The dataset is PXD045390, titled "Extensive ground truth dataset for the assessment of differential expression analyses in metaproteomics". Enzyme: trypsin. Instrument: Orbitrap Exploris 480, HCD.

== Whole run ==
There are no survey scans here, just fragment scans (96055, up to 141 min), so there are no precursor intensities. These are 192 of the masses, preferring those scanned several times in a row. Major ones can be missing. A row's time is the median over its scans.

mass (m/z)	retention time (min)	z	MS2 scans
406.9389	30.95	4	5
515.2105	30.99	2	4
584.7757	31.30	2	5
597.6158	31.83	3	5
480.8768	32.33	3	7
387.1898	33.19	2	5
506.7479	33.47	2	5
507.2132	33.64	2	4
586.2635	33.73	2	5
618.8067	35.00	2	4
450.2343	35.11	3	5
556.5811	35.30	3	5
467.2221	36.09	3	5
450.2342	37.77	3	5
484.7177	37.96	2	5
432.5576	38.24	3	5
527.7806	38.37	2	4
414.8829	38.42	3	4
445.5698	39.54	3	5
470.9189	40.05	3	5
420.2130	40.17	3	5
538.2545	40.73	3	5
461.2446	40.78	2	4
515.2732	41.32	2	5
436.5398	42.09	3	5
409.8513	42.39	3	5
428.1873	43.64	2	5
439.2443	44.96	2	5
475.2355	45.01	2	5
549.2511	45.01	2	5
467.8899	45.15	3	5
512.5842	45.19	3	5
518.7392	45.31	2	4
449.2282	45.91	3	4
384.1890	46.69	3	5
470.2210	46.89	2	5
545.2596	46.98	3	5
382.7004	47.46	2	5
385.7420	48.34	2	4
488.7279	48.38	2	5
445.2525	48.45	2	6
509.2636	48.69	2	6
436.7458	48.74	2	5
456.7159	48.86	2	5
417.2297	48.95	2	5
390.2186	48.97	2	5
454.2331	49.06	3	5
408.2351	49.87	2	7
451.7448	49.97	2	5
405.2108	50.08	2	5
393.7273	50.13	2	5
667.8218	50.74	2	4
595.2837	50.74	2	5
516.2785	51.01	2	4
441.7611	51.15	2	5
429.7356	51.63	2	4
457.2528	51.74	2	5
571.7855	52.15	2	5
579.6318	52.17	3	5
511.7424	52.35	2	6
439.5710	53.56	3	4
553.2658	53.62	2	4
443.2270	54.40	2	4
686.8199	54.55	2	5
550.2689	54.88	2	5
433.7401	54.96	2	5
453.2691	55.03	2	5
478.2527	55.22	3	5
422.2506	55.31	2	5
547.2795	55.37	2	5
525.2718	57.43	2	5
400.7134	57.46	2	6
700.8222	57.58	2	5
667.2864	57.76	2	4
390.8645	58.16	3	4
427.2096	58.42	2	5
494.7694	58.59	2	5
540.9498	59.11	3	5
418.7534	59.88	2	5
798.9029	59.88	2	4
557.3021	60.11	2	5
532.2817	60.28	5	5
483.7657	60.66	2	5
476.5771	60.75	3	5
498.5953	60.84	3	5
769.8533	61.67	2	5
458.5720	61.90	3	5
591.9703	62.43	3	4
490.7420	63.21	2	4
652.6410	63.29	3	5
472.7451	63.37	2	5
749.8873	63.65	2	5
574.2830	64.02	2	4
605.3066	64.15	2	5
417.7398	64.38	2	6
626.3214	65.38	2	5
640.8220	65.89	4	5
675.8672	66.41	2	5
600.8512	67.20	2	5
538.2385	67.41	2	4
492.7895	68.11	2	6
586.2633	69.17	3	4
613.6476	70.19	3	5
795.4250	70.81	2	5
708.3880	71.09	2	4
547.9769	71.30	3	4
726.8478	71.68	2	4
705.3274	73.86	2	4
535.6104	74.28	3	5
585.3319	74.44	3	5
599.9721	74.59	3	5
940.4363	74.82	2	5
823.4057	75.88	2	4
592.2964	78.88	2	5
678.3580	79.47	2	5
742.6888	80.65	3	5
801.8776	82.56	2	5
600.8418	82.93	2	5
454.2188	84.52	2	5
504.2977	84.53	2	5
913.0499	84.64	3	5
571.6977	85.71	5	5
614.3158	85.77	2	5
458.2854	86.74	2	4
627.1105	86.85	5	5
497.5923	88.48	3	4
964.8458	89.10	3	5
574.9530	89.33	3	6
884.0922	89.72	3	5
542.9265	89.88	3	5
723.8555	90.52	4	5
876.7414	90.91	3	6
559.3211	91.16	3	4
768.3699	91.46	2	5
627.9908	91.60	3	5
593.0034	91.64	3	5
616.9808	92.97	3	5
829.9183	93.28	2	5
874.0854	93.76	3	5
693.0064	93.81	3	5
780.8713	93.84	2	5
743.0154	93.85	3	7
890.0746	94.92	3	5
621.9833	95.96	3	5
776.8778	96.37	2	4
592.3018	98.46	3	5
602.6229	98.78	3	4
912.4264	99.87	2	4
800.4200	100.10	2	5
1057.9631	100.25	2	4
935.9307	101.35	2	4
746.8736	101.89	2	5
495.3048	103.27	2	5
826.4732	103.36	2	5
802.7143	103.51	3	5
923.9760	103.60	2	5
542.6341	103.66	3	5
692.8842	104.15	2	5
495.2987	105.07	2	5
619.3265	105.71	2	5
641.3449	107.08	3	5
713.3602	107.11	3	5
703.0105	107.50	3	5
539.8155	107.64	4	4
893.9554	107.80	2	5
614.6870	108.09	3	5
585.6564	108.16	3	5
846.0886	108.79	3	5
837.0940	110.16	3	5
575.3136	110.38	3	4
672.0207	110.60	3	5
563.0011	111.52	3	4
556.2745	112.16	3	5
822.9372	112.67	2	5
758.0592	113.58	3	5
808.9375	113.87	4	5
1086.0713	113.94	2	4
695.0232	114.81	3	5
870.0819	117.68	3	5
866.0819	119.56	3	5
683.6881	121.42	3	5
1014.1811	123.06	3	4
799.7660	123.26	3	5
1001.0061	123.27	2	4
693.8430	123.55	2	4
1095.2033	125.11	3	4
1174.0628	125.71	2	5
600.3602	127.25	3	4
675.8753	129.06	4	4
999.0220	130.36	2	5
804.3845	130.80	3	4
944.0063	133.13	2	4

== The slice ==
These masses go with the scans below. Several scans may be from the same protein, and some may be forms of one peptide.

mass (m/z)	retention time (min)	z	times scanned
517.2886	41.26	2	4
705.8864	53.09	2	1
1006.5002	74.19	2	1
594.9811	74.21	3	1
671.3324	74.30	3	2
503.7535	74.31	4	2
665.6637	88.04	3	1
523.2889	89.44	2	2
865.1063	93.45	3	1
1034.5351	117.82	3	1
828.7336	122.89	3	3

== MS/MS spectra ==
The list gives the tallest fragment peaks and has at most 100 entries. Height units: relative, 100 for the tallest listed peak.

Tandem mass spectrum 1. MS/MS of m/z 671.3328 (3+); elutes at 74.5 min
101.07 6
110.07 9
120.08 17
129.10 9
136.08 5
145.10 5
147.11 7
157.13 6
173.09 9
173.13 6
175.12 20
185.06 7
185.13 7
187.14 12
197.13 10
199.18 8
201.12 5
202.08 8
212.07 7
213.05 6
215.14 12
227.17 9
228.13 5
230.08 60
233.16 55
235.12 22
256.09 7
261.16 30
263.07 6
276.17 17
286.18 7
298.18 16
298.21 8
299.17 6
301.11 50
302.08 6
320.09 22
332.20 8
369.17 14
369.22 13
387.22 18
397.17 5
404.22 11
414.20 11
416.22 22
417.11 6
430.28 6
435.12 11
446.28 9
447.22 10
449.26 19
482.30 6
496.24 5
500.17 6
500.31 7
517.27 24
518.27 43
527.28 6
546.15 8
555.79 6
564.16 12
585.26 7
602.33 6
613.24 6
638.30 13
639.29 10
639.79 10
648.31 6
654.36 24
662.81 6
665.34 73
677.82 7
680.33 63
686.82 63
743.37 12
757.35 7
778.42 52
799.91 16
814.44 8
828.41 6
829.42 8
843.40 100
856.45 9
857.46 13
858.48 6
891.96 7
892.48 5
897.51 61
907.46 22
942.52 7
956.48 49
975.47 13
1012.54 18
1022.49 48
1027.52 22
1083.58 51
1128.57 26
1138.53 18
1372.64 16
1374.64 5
Peptide matches:
1. DNAILIPHYFSGNSHAAGK, 90%
Source protein: Probable acyltransferase (metX, Q1M812, Rhizobium johnstonii)
Explained peaks: 110.07 immonium H, 120.08 immonium F, 129.10 y1-18, 136.08 immonium Y, 147.11 y1, 202.08 a2, 212.07 b2-18, 213.05 b2-17, 230.08 b2, 298.21 internal-AIL, 299.17 internal-NAI, 301.11 b3, 397.17 b4-17, 414.20 b4, 527.28 b5, 638.30 y12^2, 665.34 precursor-18^3, 677.82 y13-18^2, 686.82 y13^2, 743.37 y14^2, 799.91 y15^2, 828.41 y9, 856.45 y16^2, 857.46 b8-17, 891.96 y17^2, 975.47 y10, 1138.53 y11, 1372.64 y13
Apparently also in the isolation window: DGM(ox)DELFNQTR/2 at m/z 671.29, with 175.12 y1, 276.17 y2, 320.09 b3, 404.22 y3, 435.12 b4, 518.27 y4, 564.16 b5, 778.42 y6, 907.46 y7, 1022.49 y8

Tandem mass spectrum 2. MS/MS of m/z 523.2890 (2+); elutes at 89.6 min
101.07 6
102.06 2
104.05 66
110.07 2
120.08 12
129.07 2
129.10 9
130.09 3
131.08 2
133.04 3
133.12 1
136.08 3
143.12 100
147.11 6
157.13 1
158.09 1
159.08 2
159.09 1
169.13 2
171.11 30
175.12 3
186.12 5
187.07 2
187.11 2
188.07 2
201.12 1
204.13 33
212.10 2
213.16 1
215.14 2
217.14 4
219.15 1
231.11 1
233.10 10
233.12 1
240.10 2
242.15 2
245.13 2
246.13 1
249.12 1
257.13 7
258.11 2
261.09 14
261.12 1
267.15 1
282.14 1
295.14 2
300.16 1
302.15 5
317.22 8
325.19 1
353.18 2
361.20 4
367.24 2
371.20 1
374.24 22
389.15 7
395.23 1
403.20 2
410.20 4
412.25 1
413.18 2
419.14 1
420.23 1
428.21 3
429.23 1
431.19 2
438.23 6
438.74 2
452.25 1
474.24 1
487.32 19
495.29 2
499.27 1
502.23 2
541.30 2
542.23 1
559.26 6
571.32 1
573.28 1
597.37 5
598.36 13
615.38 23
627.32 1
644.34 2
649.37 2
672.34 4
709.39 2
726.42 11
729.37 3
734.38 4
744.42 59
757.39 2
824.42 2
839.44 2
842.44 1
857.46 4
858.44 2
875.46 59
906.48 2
Peptide matches:
1. GLMEQLGIGK, 99%
Source protein: Probable acyltransferase (metX, Q1M812, Rhizobium johnstonii)
Explained peaks: 101.07 immonium Q, 102.06 immonium E, 104.05 immonium M, 129.10 y1-18, 130.09 y1-17, 143.12 a2, 147.11 y1, 171.11 b2, 186.12 y2-18, 187.11 y2-17, 204.13 y2, 217.14 internal-LM-28, 233.10 internal-ME-28, 240.10 internal-EQ-18, 242.15 internal-QL, 245.13 internal-LM, 258.11 internal-EQ, 261.09 internal-ME, 302.15 b3, 317.22 y3, 374.24 y4, 389.15 internal-MEQ, 403.20 a4, 412.25 internal-QLGI, 413.18 b4-18, 428.21 internal-EQLG, 429.23 y8-18^2, 431.19 b4, 438.23 y8^2, 487.32 y5, 502.23 internal-LMEQ, 559.26 b5, 598.36 y6-17, 615.38 y6, 644.34 a6, 672.34 b6, 726.42 y7-18, 744.42 y7, 842.44 b8, 857.46 y8-18, 858.44 y8-17, 875.46 y8

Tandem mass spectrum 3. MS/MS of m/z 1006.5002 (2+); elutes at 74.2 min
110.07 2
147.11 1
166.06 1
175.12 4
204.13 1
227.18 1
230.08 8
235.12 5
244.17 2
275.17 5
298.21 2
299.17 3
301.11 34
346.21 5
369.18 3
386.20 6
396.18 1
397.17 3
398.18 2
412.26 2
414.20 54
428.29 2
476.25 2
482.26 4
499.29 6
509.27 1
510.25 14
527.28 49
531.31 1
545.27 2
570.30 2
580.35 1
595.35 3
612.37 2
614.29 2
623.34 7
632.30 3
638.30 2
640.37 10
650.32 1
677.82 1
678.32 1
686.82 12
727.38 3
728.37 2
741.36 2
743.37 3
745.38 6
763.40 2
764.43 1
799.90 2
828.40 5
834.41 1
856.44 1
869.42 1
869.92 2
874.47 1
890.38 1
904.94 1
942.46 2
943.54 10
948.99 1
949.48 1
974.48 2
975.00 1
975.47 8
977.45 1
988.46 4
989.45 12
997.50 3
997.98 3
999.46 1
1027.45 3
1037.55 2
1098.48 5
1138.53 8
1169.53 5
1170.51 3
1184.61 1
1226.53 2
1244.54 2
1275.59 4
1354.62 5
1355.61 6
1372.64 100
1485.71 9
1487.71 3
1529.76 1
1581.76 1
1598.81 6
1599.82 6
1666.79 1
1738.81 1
Same neutral mass as scan 1, at another charge and at about the same time. The peaks in common include that scan's y10, y11, y12^2, y13, y13^2, y14^2, y15^2 and y16^2.
Peptide matches:
1. DNAILIPHYFSGNSHAAGK, 99%
Source protein: Probable acyltransferase (metX, Q1M812, Rhizobium johnstonii)
Explained peaks: 110.07 immonium H, 147.11 y1, 204.13 y2, 227.18 internal-IL, 230.08 b2, 235.12 internal-PH, 275.17 y3, 298.21 internal-AIL, 299.17 internal-NAI, 301.11 b3, 346.21 y4, 386.20 a4, 396.18 b4-18, 397.17 b4-17, 398.18 internal-PHY, 412.26 internal-NAIL, 414.20 b4, 499.29 a5, 509.27 b5-18, 510.25 b5-17, 527.28 b5, 570.30 y6, 612.37 a6, 623.34 b6-17, 638.30 y12^2, 640.37 b6, 677.82 y13-18^2, 678.32 y13-18^2 iso1, 686.82 y13^2, 741.36 y8, 743.37 y14^2, 799.90 y15^2, 828.40 y9, 856.44 y16^2, 869.42 b16^2, 869.92 b16^2 iso1, 874.47 b8, 904.94 b17^2, 948.99 y18^2, 975.47 y10, 997.50 precursor-18^2, 997.98 precursor-17^2, 1037.55 b9, 1138.53 y11, 1184.61 b10, 1275.59 y12, 1354.62 y13-18, 1355.61 y13-17, 1372.64 y13, 1485.71 y14, 1581.76 y15-17, 1598.81 y15, 1599.82 y15 iso1, 1666.79 b15

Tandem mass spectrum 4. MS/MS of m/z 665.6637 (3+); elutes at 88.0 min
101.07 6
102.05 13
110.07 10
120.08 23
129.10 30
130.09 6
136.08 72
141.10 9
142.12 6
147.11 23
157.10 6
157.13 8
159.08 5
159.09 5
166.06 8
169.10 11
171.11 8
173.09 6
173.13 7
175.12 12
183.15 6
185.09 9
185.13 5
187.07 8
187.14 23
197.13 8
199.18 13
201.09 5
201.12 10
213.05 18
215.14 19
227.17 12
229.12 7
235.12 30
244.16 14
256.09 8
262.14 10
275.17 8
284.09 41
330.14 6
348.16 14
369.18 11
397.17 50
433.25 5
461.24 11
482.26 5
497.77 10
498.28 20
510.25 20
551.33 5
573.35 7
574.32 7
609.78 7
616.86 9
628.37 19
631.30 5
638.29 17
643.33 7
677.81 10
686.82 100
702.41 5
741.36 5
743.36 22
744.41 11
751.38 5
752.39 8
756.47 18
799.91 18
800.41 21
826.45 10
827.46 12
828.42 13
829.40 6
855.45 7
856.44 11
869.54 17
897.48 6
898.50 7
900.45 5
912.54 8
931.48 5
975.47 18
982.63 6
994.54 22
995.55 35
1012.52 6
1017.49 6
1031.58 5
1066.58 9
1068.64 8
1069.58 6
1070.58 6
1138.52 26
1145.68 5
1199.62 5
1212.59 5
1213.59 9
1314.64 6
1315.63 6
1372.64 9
Against scan 1, this peptide measures about 17.01 Da lighter. Recurring here: scan 1's y10, y11, y12^2, y13, y13^2, y14^2, y15^2 and y16^2.
Peptide matches:
1. DN(-nh3)AILIPHYFSGNSHAAGK, 70%
2. another sequence or form, 30%
Source protein: Probable acyltransferase (metX, Q1M812, Rhizobium johnstonii), if the peptide is right
Explained peaks: 110.07 immonium H, 120.08 immonium F, 129.10 y1-18, 130.09 y1-17, 136.08 immonium Y, 147.11 y1, 157.13 internal-AI-28, 185.13 internal-AI, 199.18 internal-IL-28, 213.05 b2, 227.17 internal-IL, 235.12 internal-PH, 256.09 a3, 275.17 y3, 284.09 b3, 369.18 a4, 397.17 b4, 482.26 a5, 510.25 b5, 638.29 y12^2, 677.81 y13-18^2, 686.82 y13^2, 741.36 y8, 743.36 y14^2, 799.91 y15^2, 800.41 y15^2 iso1, 856.44 y16^2, 975.47 y10, 1138.52 y11, 1372.64 y13

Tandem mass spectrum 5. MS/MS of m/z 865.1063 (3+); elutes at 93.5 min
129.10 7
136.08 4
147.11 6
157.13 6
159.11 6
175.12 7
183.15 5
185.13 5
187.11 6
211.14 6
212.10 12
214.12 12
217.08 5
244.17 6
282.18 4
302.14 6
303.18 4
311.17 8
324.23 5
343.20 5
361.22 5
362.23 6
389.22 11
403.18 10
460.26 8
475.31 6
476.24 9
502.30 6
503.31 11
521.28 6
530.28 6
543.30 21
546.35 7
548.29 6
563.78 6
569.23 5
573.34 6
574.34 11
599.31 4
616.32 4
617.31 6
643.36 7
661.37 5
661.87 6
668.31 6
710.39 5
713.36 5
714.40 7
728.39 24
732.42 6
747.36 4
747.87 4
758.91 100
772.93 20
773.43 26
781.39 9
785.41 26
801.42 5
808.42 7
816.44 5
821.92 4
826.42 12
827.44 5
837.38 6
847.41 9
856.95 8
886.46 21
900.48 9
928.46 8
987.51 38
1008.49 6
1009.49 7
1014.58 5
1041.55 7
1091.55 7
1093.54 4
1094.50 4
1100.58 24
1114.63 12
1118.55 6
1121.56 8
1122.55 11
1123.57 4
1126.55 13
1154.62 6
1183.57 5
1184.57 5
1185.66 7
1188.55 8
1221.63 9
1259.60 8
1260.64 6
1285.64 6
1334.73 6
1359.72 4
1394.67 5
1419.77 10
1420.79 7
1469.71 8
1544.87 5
Peptide matches:
1. SVDTPVNLGANDPNVITTGPATTNPK, 99%
Source protein: Probable acyltransferase (metX, Q1M812, Rhizobium johnstonii)
Explained peaks: 129.10 y1-18, 147.11 y1, 159.11 a2, 187.11 b2, 244.17 y2, 302.14 b3, 311.17 internal-PVN, 403.18 b4, 599.31 b6, 710.39 y7-18, 713.36 b7, 728.39 y7, 785.41 y8, 808.42 b8-18, 826.42 b8, 847.41 y17-17^2, 886.46 y9, 987.51 y10, 1100.58 y11, 1183.57 b12, 1184.57 b12 iso1, 1394.67 b14

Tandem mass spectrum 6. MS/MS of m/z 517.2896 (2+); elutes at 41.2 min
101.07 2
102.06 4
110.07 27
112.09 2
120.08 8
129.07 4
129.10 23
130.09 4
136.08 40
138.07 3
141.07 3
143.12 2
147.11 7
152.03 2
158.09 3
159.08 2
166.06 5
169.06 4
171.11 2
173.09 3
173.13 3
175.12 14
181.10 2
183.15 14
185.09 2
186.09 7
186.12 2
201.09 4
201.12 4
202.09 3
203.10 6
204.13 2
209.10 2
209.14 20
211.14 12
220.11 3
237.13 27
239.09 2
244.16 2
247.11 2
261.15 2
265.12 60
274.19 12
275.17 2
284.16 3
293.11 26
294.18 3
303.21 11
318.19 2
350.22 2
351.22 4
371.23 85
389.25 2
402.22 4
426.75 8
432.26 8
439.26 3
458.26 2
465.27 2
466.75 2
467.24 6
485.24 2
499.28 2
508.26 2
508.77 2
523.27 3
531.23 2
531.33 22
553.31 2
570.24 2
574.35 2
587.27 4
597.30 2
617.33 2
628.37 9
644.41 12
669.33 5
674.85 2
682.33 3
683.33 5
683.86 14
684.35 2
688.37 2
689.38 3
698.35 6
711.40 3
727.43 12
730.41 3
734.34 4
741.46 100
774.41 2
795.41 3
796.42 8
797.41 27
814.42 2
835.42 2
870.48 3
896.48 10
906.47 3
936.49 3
Peptide matches:
1. YEPLVEKR, 99%
Source protein: Probable acyltransferase (metX, Q1M812, Rhizobium johnstonii)
Explained peaks: 102.06 immonium E, 112.09 immonium R-17, 136.08 immonium Y, 158.09 y1-17, 175.12 y1, 183.15 internal-PL-28, 211.14 internal-PL, 265.12 a2, 293.11 b2, 303.21 y2, 371.23 y6^2, 426.75 y7-18^2, 432.26 y3, 439.26 internal-EPLV, 485.24 b4-18, 508.77 precursor-17^2, 531.33 y4, 644.41 y5, 741.46 y6

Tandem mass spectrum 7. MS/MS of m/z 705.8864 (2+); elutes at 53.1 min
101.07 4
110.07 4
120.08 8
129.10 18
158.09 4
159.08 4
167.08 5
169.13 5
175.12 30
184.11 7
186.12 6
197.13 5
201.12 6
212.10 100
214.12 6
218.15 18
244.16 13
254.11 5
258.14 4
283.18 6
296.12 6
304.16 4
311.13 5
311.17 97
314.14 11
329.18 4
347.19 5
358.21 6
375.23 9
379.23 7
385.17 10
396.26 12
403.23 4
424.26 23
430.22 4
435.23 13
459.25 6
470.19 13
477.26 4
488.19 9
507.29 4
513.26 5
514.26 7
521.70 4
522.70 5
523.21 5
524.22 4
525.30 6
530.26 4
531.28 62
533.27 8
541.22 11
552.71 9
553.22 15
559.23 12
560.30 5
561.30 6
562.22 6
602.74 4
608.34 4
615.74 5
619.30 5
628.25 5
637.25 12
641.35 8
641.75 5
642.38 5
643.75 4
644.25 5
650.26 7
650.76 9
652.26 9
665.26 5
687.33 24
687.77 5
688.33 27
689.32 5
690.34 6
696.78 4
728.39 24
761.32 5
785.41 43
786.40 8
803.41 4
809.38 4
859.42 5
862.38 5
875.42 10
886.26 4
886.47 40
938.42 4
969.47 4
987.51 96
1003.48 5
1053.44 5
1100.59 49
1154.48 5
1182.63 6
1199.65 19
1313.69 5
Relative to scan 5, the neutral mass is about 1182.54 Da lighter. The peaks in common include scan 5's y2, y7, y8, y9, y10 and y11.
Peptide matches:
1. PNVITTGPATTNPK, 99%
Source protein: Probable acyltransferase (metX, Q1M812, Rhizobium johnstonii)
Explained peaks: 129.10 y1-18, 159.08 internal-TG, 184.11 a2, 186.12 internal-NV-28, 212.10 b2, 214.12 internal-NV, 244.16 y2, 283.18 a3, 311.17 b3, 358.21 y3, 396.26 a4, 424.26 b4, 459.25 y4, 507.29 b5-18, 525.30 b5, 560.30 y5, 608.34 b6-18, 728.39 y7, 785.41 y8, 886.47 y9, 987.51 y10, 1100.59 y11, 1182.63 y12-17, 1199.65 y12, 1313.69 y13

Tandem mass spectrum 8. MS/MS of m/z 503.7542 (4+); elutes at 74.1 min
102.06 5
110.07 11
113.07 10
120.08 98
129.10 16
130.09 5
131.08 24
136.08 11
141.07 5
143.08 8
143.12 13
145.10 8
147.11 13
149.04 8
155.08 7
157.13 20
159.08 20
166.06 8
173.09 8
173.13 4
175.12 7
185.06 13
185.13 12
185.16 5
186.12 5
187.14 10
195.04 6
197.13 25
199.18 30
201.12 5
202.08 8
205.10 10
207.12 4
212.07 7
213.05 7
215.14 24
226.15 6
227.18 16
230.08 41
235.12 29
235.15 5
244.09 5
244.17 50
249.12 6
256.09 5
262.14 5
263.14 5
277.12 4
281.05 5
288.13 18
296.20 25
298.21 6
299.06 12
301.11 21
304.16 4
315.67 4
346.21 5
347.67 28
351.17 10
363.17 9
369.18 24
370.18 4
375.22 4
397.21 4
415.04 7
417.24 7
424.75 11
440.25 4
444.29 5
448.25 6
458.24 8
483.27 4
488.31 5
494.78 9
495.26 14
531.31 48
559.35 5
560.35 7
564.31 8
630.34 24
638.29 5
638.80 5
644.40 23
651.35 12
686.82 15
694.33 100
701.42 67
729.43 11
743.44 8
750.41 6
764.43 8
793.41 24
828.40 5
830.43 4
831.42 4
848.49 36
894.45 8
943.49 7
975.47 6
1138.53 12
The same neutral mass as scan 3, at another charge and at about the same time. Recurring here: scan 3's b3, y1, y4, y9, y10, y11, y12^2 and y13^2.
Peptide matches:
1. DNAILIPHYFSGNSHAAGK, 99%
Source protein: Probable acyltransferase (metX, Q1M812, Rhizobium johnstonii)
Explained peaks: 110.07 immonium H, 120.08 immonium F, 129.10 y1-18, 130.09 y1-17, 136.08 immonium Y, 147.11 y1, 186.12 y2-18, 202.08 a2, 212.07 b2-18, 213.05 b2-17, 230.08 b2, 301.11 b3, 346.21 y4, 483.27 y5, 638.29 y12^2, 638.80 y12^2 iso1, 686.82 y13^2, 828.40 y9, 975.47 y10, 1138.53 y11

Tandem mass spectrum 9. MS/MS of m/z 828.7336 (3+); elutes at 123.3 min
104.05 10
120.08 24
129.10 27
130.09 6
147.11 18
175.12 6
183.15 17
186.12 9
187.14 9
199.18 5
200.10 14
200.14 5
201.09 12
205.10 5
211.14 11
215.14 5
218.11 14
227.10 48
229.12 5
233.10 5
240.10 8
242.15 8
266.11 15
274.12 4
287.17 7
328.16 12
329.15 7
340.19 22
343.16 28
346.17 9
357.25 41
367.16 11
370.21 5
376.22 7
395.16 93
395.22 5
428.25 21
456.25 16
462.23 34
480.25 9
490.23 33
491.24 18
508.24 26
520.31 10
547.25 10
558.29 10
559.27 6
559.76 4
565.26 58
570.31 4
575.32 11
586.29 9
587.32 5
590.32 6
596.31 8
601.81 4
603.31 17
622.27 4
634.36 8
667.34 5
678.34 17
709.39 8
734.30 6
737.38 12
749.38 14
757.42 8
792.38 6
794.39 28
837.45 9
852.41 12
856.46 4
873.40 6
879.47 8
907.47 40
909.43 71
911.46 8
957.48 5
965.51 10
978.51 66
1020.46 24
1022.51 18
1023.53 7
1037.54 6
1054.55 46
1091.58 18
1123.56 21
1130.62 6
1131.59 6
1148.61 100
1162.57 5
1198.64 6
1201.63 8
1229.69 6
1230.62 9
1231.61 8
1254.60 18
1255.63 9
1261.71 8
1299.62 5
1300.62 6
Peptide matches:
1. TGKPWGMDFPIMTIGDFVDTQK, 99%
Source protein: Probable acyltransferase (metX, Q1M812, Rhizobium johnstonii)
Explained peaks: 104.05 immonium M, 120.08 immonium F, 129.10 y1-18, 130.09 y1-17, 147.11 y1, 287.17 b3, 376.22 y3, 491.24 y4, 559.27 b10^2, 570.31 b5, 590.32 y5, 737.38 y6, 852.41 y7, 873.40 b8, 909.43 y8, 1020.46 b9, 1022.51 y9, 1123.56 y10, 1254.60 y11

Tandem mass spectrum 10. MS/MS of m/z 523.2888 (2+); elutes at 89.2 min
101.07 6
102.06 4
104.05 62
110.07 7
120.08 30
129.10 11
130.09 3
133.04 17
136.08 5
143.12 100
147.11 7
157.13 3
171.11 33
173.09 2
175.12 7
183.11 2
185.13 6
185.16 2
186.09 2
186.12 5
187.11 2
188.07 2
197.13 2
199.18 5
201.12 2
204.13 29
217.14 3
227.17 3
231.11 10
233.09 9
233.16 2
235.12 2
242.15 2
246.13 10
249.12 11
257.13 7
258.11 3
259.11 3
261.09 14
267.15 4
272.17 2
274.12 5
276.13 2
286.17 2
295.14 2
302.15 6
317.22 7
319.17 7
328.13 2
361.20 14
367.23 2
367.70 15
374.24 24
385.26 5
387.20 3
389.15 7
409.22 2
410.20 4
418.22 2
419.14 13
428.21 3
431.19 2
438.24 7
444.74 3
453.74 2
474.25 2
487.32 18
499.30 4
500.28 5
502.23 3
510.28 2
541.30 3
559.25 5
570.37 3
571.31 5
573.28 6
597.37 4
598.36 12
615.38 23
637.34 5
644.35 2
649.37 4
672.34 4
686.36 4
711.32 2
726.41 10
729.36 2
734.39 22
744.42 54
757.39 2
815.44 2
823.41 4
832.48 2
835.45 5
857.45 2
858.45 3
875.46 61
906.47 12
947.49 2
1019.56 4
The same precursor as scan 2 and at about the same time. Recurring here: that scan's y2, y3, y4, y5, y6, y7, y8 and y8^2.
Peptide matches:
1. GLMEQLGIGK, 99%
Source protein: Probable acyltransferase (metX, Q1M812, Rhizobium johnstonii)
Explained peaks: 101.07 immonium Q, 102.06 immonium E, 104.05 immonium M, 129.10 y1-18, 130.09 y1-17, 143.12 a2, 147.11 y1, 171.11 b2, 186.12 y2-18, 187.11 y2-17, 204.13 y2, 233.09 internal-ME-28, 242.15 internal-QL, 258.11 internal-EQ, 261.09 internal-ME, 302.15 b3, 317.22 y3, 374.24 y4, 389.15 internal-MEQ, 428.21 internal-EQLG, 431.19 b4, 438.24 y8^2, 487.32 y5, 502.23 internal-LMEQ, 559.25 b5, 598.36 y6-17, 615.38 y6, 672.34 b6, 726.41 y7-18, 729.36 b7, 744.42 y7, 857.45 y8-18, 875.46 y8
Apparently also in the isolation window: EFC(cam)LIATPHDLPR/3 at m/z 523.60, with 175.12 y1, 272.17 y2, 385.26 y3, 500.28 y4, 637.34 y5, 734.39 y6, 835.45 y7, 906.47 y8, 1019.56 y9

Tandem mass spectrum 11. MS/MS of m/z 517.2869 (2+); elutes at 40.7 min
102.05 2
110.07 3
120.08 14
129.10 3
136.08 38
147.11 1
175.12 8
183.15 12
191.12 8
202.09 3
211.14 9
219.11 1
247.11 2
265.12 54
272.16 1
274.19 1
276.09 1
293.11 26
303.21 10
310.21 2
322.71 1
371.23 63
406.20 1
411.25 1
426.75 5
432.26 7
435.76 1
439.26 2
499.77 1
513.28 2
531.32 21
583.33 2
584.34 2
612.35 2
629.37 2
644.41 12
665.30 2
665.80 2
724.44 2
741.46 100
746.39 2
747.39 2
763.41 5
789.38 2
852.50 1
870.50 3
Same precursor as scan 6 and at about the same time. Recurring here: that scan's b2, y1, y2, y3, y4, y5, y6 and y6^2.
Peptide matches:
1. YEPLVEKR, 99%
Source protein: Probable acyltransferase (metX, Q1M812, Rhizobium johnstonii)
Explained peaks: 102.05 immonium E, 136.08 immonium Y, 175.12 y1, 183.15 internal-PL-28, 211.14 internal-PL, 265.12 a2, 293.11 b2, 303.21 y2, 310.21 internal-PLV, 322.71 y5^2, 371.23 y6^2, 426.75 y7-18^2, 432.26 y3, 435.76 y7^2, 439.26 internal-EPLV, 531.32 y4, 644.41 y5, 724.44 y6-17, 741.46 y6, 870.50 y7

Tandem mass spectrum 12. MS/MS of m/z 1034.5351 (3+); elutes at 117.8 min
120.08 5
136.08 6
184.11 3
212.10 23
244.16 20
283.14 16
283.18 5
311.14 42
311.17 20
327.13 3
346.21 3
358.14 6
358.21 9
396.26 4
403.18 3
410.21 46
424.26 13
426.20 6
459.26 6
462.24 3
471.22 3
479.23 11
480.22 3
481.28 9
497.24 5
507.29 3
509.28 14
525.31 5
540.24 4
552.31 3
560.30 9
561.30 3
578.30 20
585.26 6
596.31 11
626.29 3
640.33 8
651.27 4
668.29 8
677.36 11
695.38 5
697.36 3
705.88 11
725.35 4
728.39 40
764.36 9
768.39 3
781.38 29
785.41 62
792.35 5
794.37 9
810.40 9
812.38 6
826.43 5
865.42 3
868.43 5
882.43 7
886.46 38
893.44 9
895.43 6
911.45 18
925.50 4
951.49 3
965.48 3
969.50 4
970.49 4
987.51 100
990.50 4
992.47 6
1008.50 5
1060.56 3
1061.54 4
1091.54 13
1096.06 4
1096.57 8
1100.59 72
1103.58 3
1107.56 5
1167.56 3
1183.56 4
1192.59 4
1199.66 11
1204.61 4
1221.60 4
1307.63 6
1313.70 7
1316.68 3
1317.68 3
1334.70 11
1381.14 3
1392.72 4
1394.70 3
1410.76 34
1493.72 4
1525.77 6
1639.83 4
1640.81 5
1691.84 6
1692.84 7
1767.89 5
Relative to scan 5, this peptide measures about 508.29 Da heavier. The peaks in common include scan 5's y2, y7, y8, y9, y10 and y11. Shifted by that mass: scan 5's b2 to 695.38 (b6 here), b4 to 911.45 (b8 here), b8 to 1334.70 (b12 here), b12 to 1691.84 (b16 here).
Peptide matches:
1. YFVVSVDTPVNLGANDPNVITTGPATTNPK, 99%
Source protein: Probable acyltransferase (metX, Q1M812, Rhizobium johnstonii)
Explained peaks: 120.08 immonium F, 136.08 immonium Y, 184.11 internal-PN-28, 212.10 internal-PN, 244.16 y2, 283.14 a2, 311.14 b2, 311.17 internal-PVN, 327.13 internal-NDP, 346.21 internal-FVV, 358.14 internal-GAND, 358.21 y3, 403.18 internal-SVDT, 410.21 b3, 424.26 internal-PVNL, 426.20 internal-DPNV, 459.26 y4, 481.28 a4, 509.28 b4, 552.31 internal-PVNLGA, 560.30 y5, 578.30 b5-18, 596.31 b5, 677.36 b6-18, 695.38 b6, 697.36 y14-17^2, 705.88 y14^2, 728.39 y7, 768.39 y8-17, 785.41 y8, 810.40 b7, 886.46 y9, 893.44 b8-18, 911.45 b8, 969.50 y10-18, 970.49 y10-17, 987.51 y10, 990.50 b9-18, 1008.50 b9, 1096.06 y22^2, 1096.57 y22^2 iso1, 1100.59 y11, 1107.56 b10, 1199.66 y12, 1221.60 b11, 1313.70 y13, 1316.68 b12-18, 1317.68 b12-17, 1334.70 b12, 1410.76 y14, 1525.77 y15, 1639.83 y16, 1691.84 b16, 1692.84 y17-18, 1767.89 y18

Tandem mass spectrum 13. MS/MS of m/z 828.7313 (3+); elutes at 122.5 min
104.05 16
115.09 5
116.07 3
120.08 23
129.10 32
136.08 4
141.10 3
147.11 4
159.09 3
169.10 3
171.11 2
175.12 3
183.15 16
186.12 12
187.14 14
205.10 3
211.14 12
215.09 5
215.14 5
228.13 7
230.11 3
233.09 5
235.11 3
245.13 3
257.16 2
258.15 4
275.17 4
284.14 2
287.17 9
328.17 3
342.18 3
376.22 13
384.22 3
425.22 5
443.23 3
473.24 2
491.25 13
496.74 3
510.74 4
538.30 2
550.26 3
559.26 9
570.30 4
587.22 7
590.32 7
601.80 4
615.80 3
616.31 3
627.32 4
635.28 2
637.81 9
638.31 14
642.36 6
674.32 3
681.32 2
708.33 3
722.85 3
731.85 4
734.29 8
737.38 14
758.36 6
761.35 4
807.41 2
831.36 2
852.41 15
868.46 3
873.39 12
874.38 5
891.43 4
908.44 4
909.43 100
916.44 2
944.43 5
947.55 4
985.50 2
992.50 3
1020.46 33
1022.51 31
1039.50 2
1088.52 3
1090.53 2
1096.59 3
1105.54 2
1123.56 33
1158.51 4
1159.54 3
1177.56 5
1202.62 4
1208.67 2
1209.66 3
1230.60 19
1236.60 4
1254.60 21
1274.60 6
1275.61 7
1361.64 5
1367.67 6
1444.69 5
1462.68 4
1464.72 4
Same precursor as scan 9. Recurring here: scan 9's y4, y5, y6, y7, y8, y9, y10 and y11.
Peptide matches:
1. TGKPWGMDFPIMTIGDFVDTQK, 99%
Source protein: Probable acyltransferase (metX, Q1M812, Rhizobium johnstonii)
Explained peaks: 104.05 immonium M, 120.08 immonium F, 129.10 y1-18, 147.11 y1, 159.09 immonium W, 171.11 internal-IG, 183.15 internal-PI-28, 186.12 internal-GK, 187.14 internal-TI-28, 205.10 internal-MT-28, 211.14 internal-PI, 215.09 internal-MT-18, 215.14 internal-TI, 230.11 internal-TQ, 233.09 internal-MT, 245.13 internal-FP, 257.16 y2-18, 258.15 y2-17, 275.17 y2, 284.14 internal-PW, 287.17 b3, 342.18 internal-PIM, 376.22 y3, 384.22 b4, 443.23 internal-PIMT, 473.24 y4-18, 491.25 y4, 510.74 b9^2, 550.26 b10-18^2, 559.26 b10^2, 570.30 b5, 590.32 y5, 615.80 b11^2, 616.31 b11^2 iso1, 627.32 b6, 681.32 b12^2, 722.85 b13-18^2, 731.85 b13^2, 734.29 internal-PWGMDF, 737.38 y6, 758.36 b7, 852.41 y7, 873.39 b8, 891.43 y8-18, 909.43 y8, 1020.46 b9, 1022.51 y9, 1105.54 b20^2, 1123.56 y10, 1230.60 b11, 1236.60 y11-18, 1254.60 y11, 1361.64 b12, 1367.67 y12, 1444.69 b13-18, 1462.68 b13, 1464.72 y13

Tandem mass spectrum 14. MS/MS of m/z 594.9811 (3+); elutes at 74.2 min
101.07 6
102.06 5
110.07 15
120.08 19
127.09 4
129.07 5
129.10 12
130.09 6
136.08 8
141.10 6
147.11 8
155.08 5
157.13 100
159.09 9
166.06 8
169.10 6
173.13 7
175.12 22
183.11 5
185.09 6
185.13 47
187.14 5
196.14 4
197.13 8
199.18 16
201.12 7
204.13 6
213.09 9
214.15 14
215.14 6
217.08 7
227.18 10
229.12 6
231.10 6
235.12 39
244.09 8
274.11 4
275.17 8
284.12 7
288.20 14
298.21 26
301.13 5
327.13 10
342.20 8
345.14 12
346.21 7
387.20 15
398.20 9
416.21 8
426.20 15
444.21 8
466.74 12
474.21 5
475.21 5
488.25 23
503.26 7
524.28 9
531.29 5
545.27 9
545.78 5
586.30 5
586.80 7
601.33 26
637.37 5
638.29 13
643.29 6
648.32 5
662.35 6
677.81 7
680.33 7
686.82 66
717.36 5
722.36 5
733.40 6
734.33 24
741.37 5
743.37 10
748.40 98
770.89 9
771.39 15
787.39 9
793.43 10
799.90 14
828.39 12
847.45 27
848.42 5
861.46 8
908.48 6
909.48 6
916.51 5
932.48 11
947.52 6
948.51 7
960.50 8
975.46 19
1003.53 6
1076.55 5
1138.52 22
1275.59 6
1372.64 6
Relative to scan 1, the neutral mass is about 229.06 Da lighter. Shared peaks include scan 1's y9, y10, y11, y12^2, y13, y13^2, y14^2 and y15^2.
Peptide matches:
1. AILIPHYFSGNSHAAGK, 99%
Source protein: Probable acyltransferase (metX, Q1M812, Rhizobium johnstonii)
Explained peaks: 110.07 immonium H, 120.08 immonium F, 129.10 y1-18, 130.09 y1-17, 136.08 immonium Y, 147.11 y1, 157.13 a2, 185.13 b2, 204.13 y2, 275.17 y3, 298.21 b3, 346.21 y4, 638.29 y12^2, 677.81 y13-18^2, 686.82 y13^2, 741.37 y8, 743.37 y14^2, 799.90 y15^2, 828.39 y9, 847.45 y16-18^2, 975.46 y10, 1138.52 y11, 1275.59 y12, 1372.64 y13

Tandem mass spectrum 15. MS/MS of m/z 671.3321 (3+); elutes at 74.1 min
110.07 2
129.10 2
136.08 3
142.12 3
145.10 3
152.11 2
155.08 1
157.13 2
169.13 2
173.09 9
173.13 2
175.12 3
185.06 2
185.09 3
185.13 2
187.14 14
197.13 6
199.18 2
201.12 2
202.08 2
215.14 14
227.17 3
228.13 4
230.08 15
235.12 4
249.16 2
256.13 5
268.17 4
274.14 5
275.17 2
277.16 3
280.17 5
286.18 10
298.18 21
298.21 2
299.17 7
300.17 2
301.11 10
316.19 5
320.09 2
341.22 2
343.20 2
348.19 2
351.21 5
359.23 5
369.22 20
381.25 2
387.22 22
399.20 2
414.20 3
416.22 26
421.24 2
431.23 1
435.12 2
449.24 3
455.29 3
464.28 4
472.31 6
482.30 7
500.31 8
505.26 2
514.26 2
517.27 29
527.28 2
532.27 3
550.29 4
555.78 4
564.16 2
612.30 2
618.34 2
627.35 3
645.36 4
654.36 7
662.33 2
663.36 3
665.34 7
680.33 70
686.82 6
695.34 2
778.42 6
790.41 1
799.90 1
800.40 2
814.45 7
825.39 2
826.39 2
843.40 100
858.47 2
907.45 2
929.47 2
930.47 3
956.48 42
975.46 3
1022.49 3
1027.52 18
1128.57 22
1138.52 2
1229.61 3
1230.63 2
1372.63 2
The same precursor as scan 1 and at about the same time. The peaks in common include that scan's b3, b4, b5, y10, y11, y13, y13^2 and y15^2.
Peptide matches:
1. DNAILIPHYFSGNSHAAGK, 90%
Source protein: Probable acyltransferase (metX, Q1M812, Rhizobium johnstonii)
Explained peaks: 110.07 immonium H, 129.10 y1-18, 136.08 immonium Y, 202.08 a2, 230.08 b2, 275.17 y3, 301.11 b3, 414.20 b4, 527.28 b5, 665.34 precursor-18^3, 686.82 y13^2, 799.90 y15^2, 800.40 y15^2 iso1, 825.39 b15-17^2, 975.46 y10, 1138.52 y11, 1372.63 y13
Apparently also in the isolation window: LTTALYYTPSGR/2 at m/z 671.85, with 175.12 y1, 215.14 b2, 316.19 b3, 387.22 b4, 416.22 y4, 500.31 b5, 517.27 y5, 680.33 y6, 843.40 y7, 956.48 y8, 1027.52 y9, 1128.57 y10, 1229.61 y11

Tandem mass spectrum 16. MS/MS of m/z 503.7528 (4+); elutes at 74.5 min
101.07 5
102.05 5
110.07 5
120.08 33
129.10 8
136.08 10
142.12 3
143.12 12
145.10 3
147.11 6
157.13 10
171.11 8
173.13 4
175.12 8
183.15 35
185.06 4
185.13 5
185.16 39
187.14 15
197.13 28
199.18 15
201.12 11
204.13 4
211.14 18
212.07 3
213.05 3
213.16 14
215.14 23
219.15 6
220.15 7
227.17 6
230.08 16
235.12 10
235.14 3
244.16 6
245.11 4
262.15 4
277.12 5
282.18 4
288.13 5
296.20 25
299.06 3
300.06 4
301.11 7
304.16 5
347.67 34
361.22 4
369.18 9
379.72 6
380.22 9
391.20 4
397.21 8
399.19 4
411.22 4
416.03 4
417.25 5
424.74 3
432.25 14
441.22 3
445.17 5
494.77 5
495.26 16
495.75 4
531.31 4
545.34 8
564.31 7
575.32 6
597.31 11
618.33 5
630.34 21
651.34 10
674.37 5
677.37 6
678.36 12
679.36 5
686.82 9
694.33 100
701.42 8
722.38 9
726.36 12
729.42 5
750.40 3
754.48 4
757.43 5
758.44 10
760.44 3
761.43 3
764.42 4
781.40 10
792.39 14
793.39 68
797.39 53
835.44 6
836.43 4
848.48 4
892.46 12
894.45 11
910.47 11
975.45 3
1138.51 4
The same neutral mass as scan 3, in a different charge state and at about the same time. The peaks in common include scan 3's b2, b3, y1, y2, y10, y11 and y13^2.
Peptide matches:
1. DNAILIPHYFSGNSHAAGK, 90%
Source protein: Probable acyltransferase (metX, Q1M812, Rhizobium johnstonii)
Explained peaks: 110.07 immonium H, 120.08 immonium F, 129.10 y1-18, 136.08 immonium Y, 147.11 y1, 204.13 y2, 212.07 b2-18, 213.05 b2-17, 230.08 b2, 301.11 b3, 686.82 y13^2, 975.45 y10, 1138.51 y11

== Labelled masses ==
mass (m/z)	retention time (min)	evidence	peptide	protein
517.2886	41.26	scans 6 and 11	YEPLVEKR	metX
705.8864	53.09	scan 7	PNVITTGPATTNPK	metX
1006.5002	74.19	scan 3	DNAILIPHYFSGNSHAAGK	metX
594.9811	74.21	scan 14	AILIPHYFSGNSHAAGK	metX
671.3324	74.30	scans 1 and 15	DNAILIPHYFSGNSHAAGK	metX
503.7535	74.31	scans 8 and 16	DNAILIPHYFSGNSHAAGK	metX
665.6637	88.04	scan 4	DN(-nh3)AILIPHYFSGNSHAAGK (uncertain)	metX, if the peptide is right
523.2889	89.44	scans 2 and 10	GLMEQLGIGK	metX
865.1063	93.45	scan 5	SVDTPVNLGANDPNVITTGPATTNPK	metX
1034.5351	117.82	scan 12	YFVVSVDTPVNLGANDPNVITTGPATTNPK	metX
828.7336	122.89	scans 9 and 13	TGKPWGMDFPIMTIGDFVDTQK	metX

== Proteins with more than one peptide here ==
- Scans 1, 2, 3, 5, 6, 7, 8, 9, 10, 11, 12, 13, 14, 15 and 16: 8 peptides of Probable acyltransferase (metX, Q1M812, Rhizobium johnstonii). These scans cover residues 19-26, 59-77 and 103-164 of its 391 residues. Scan 4 may belong here too.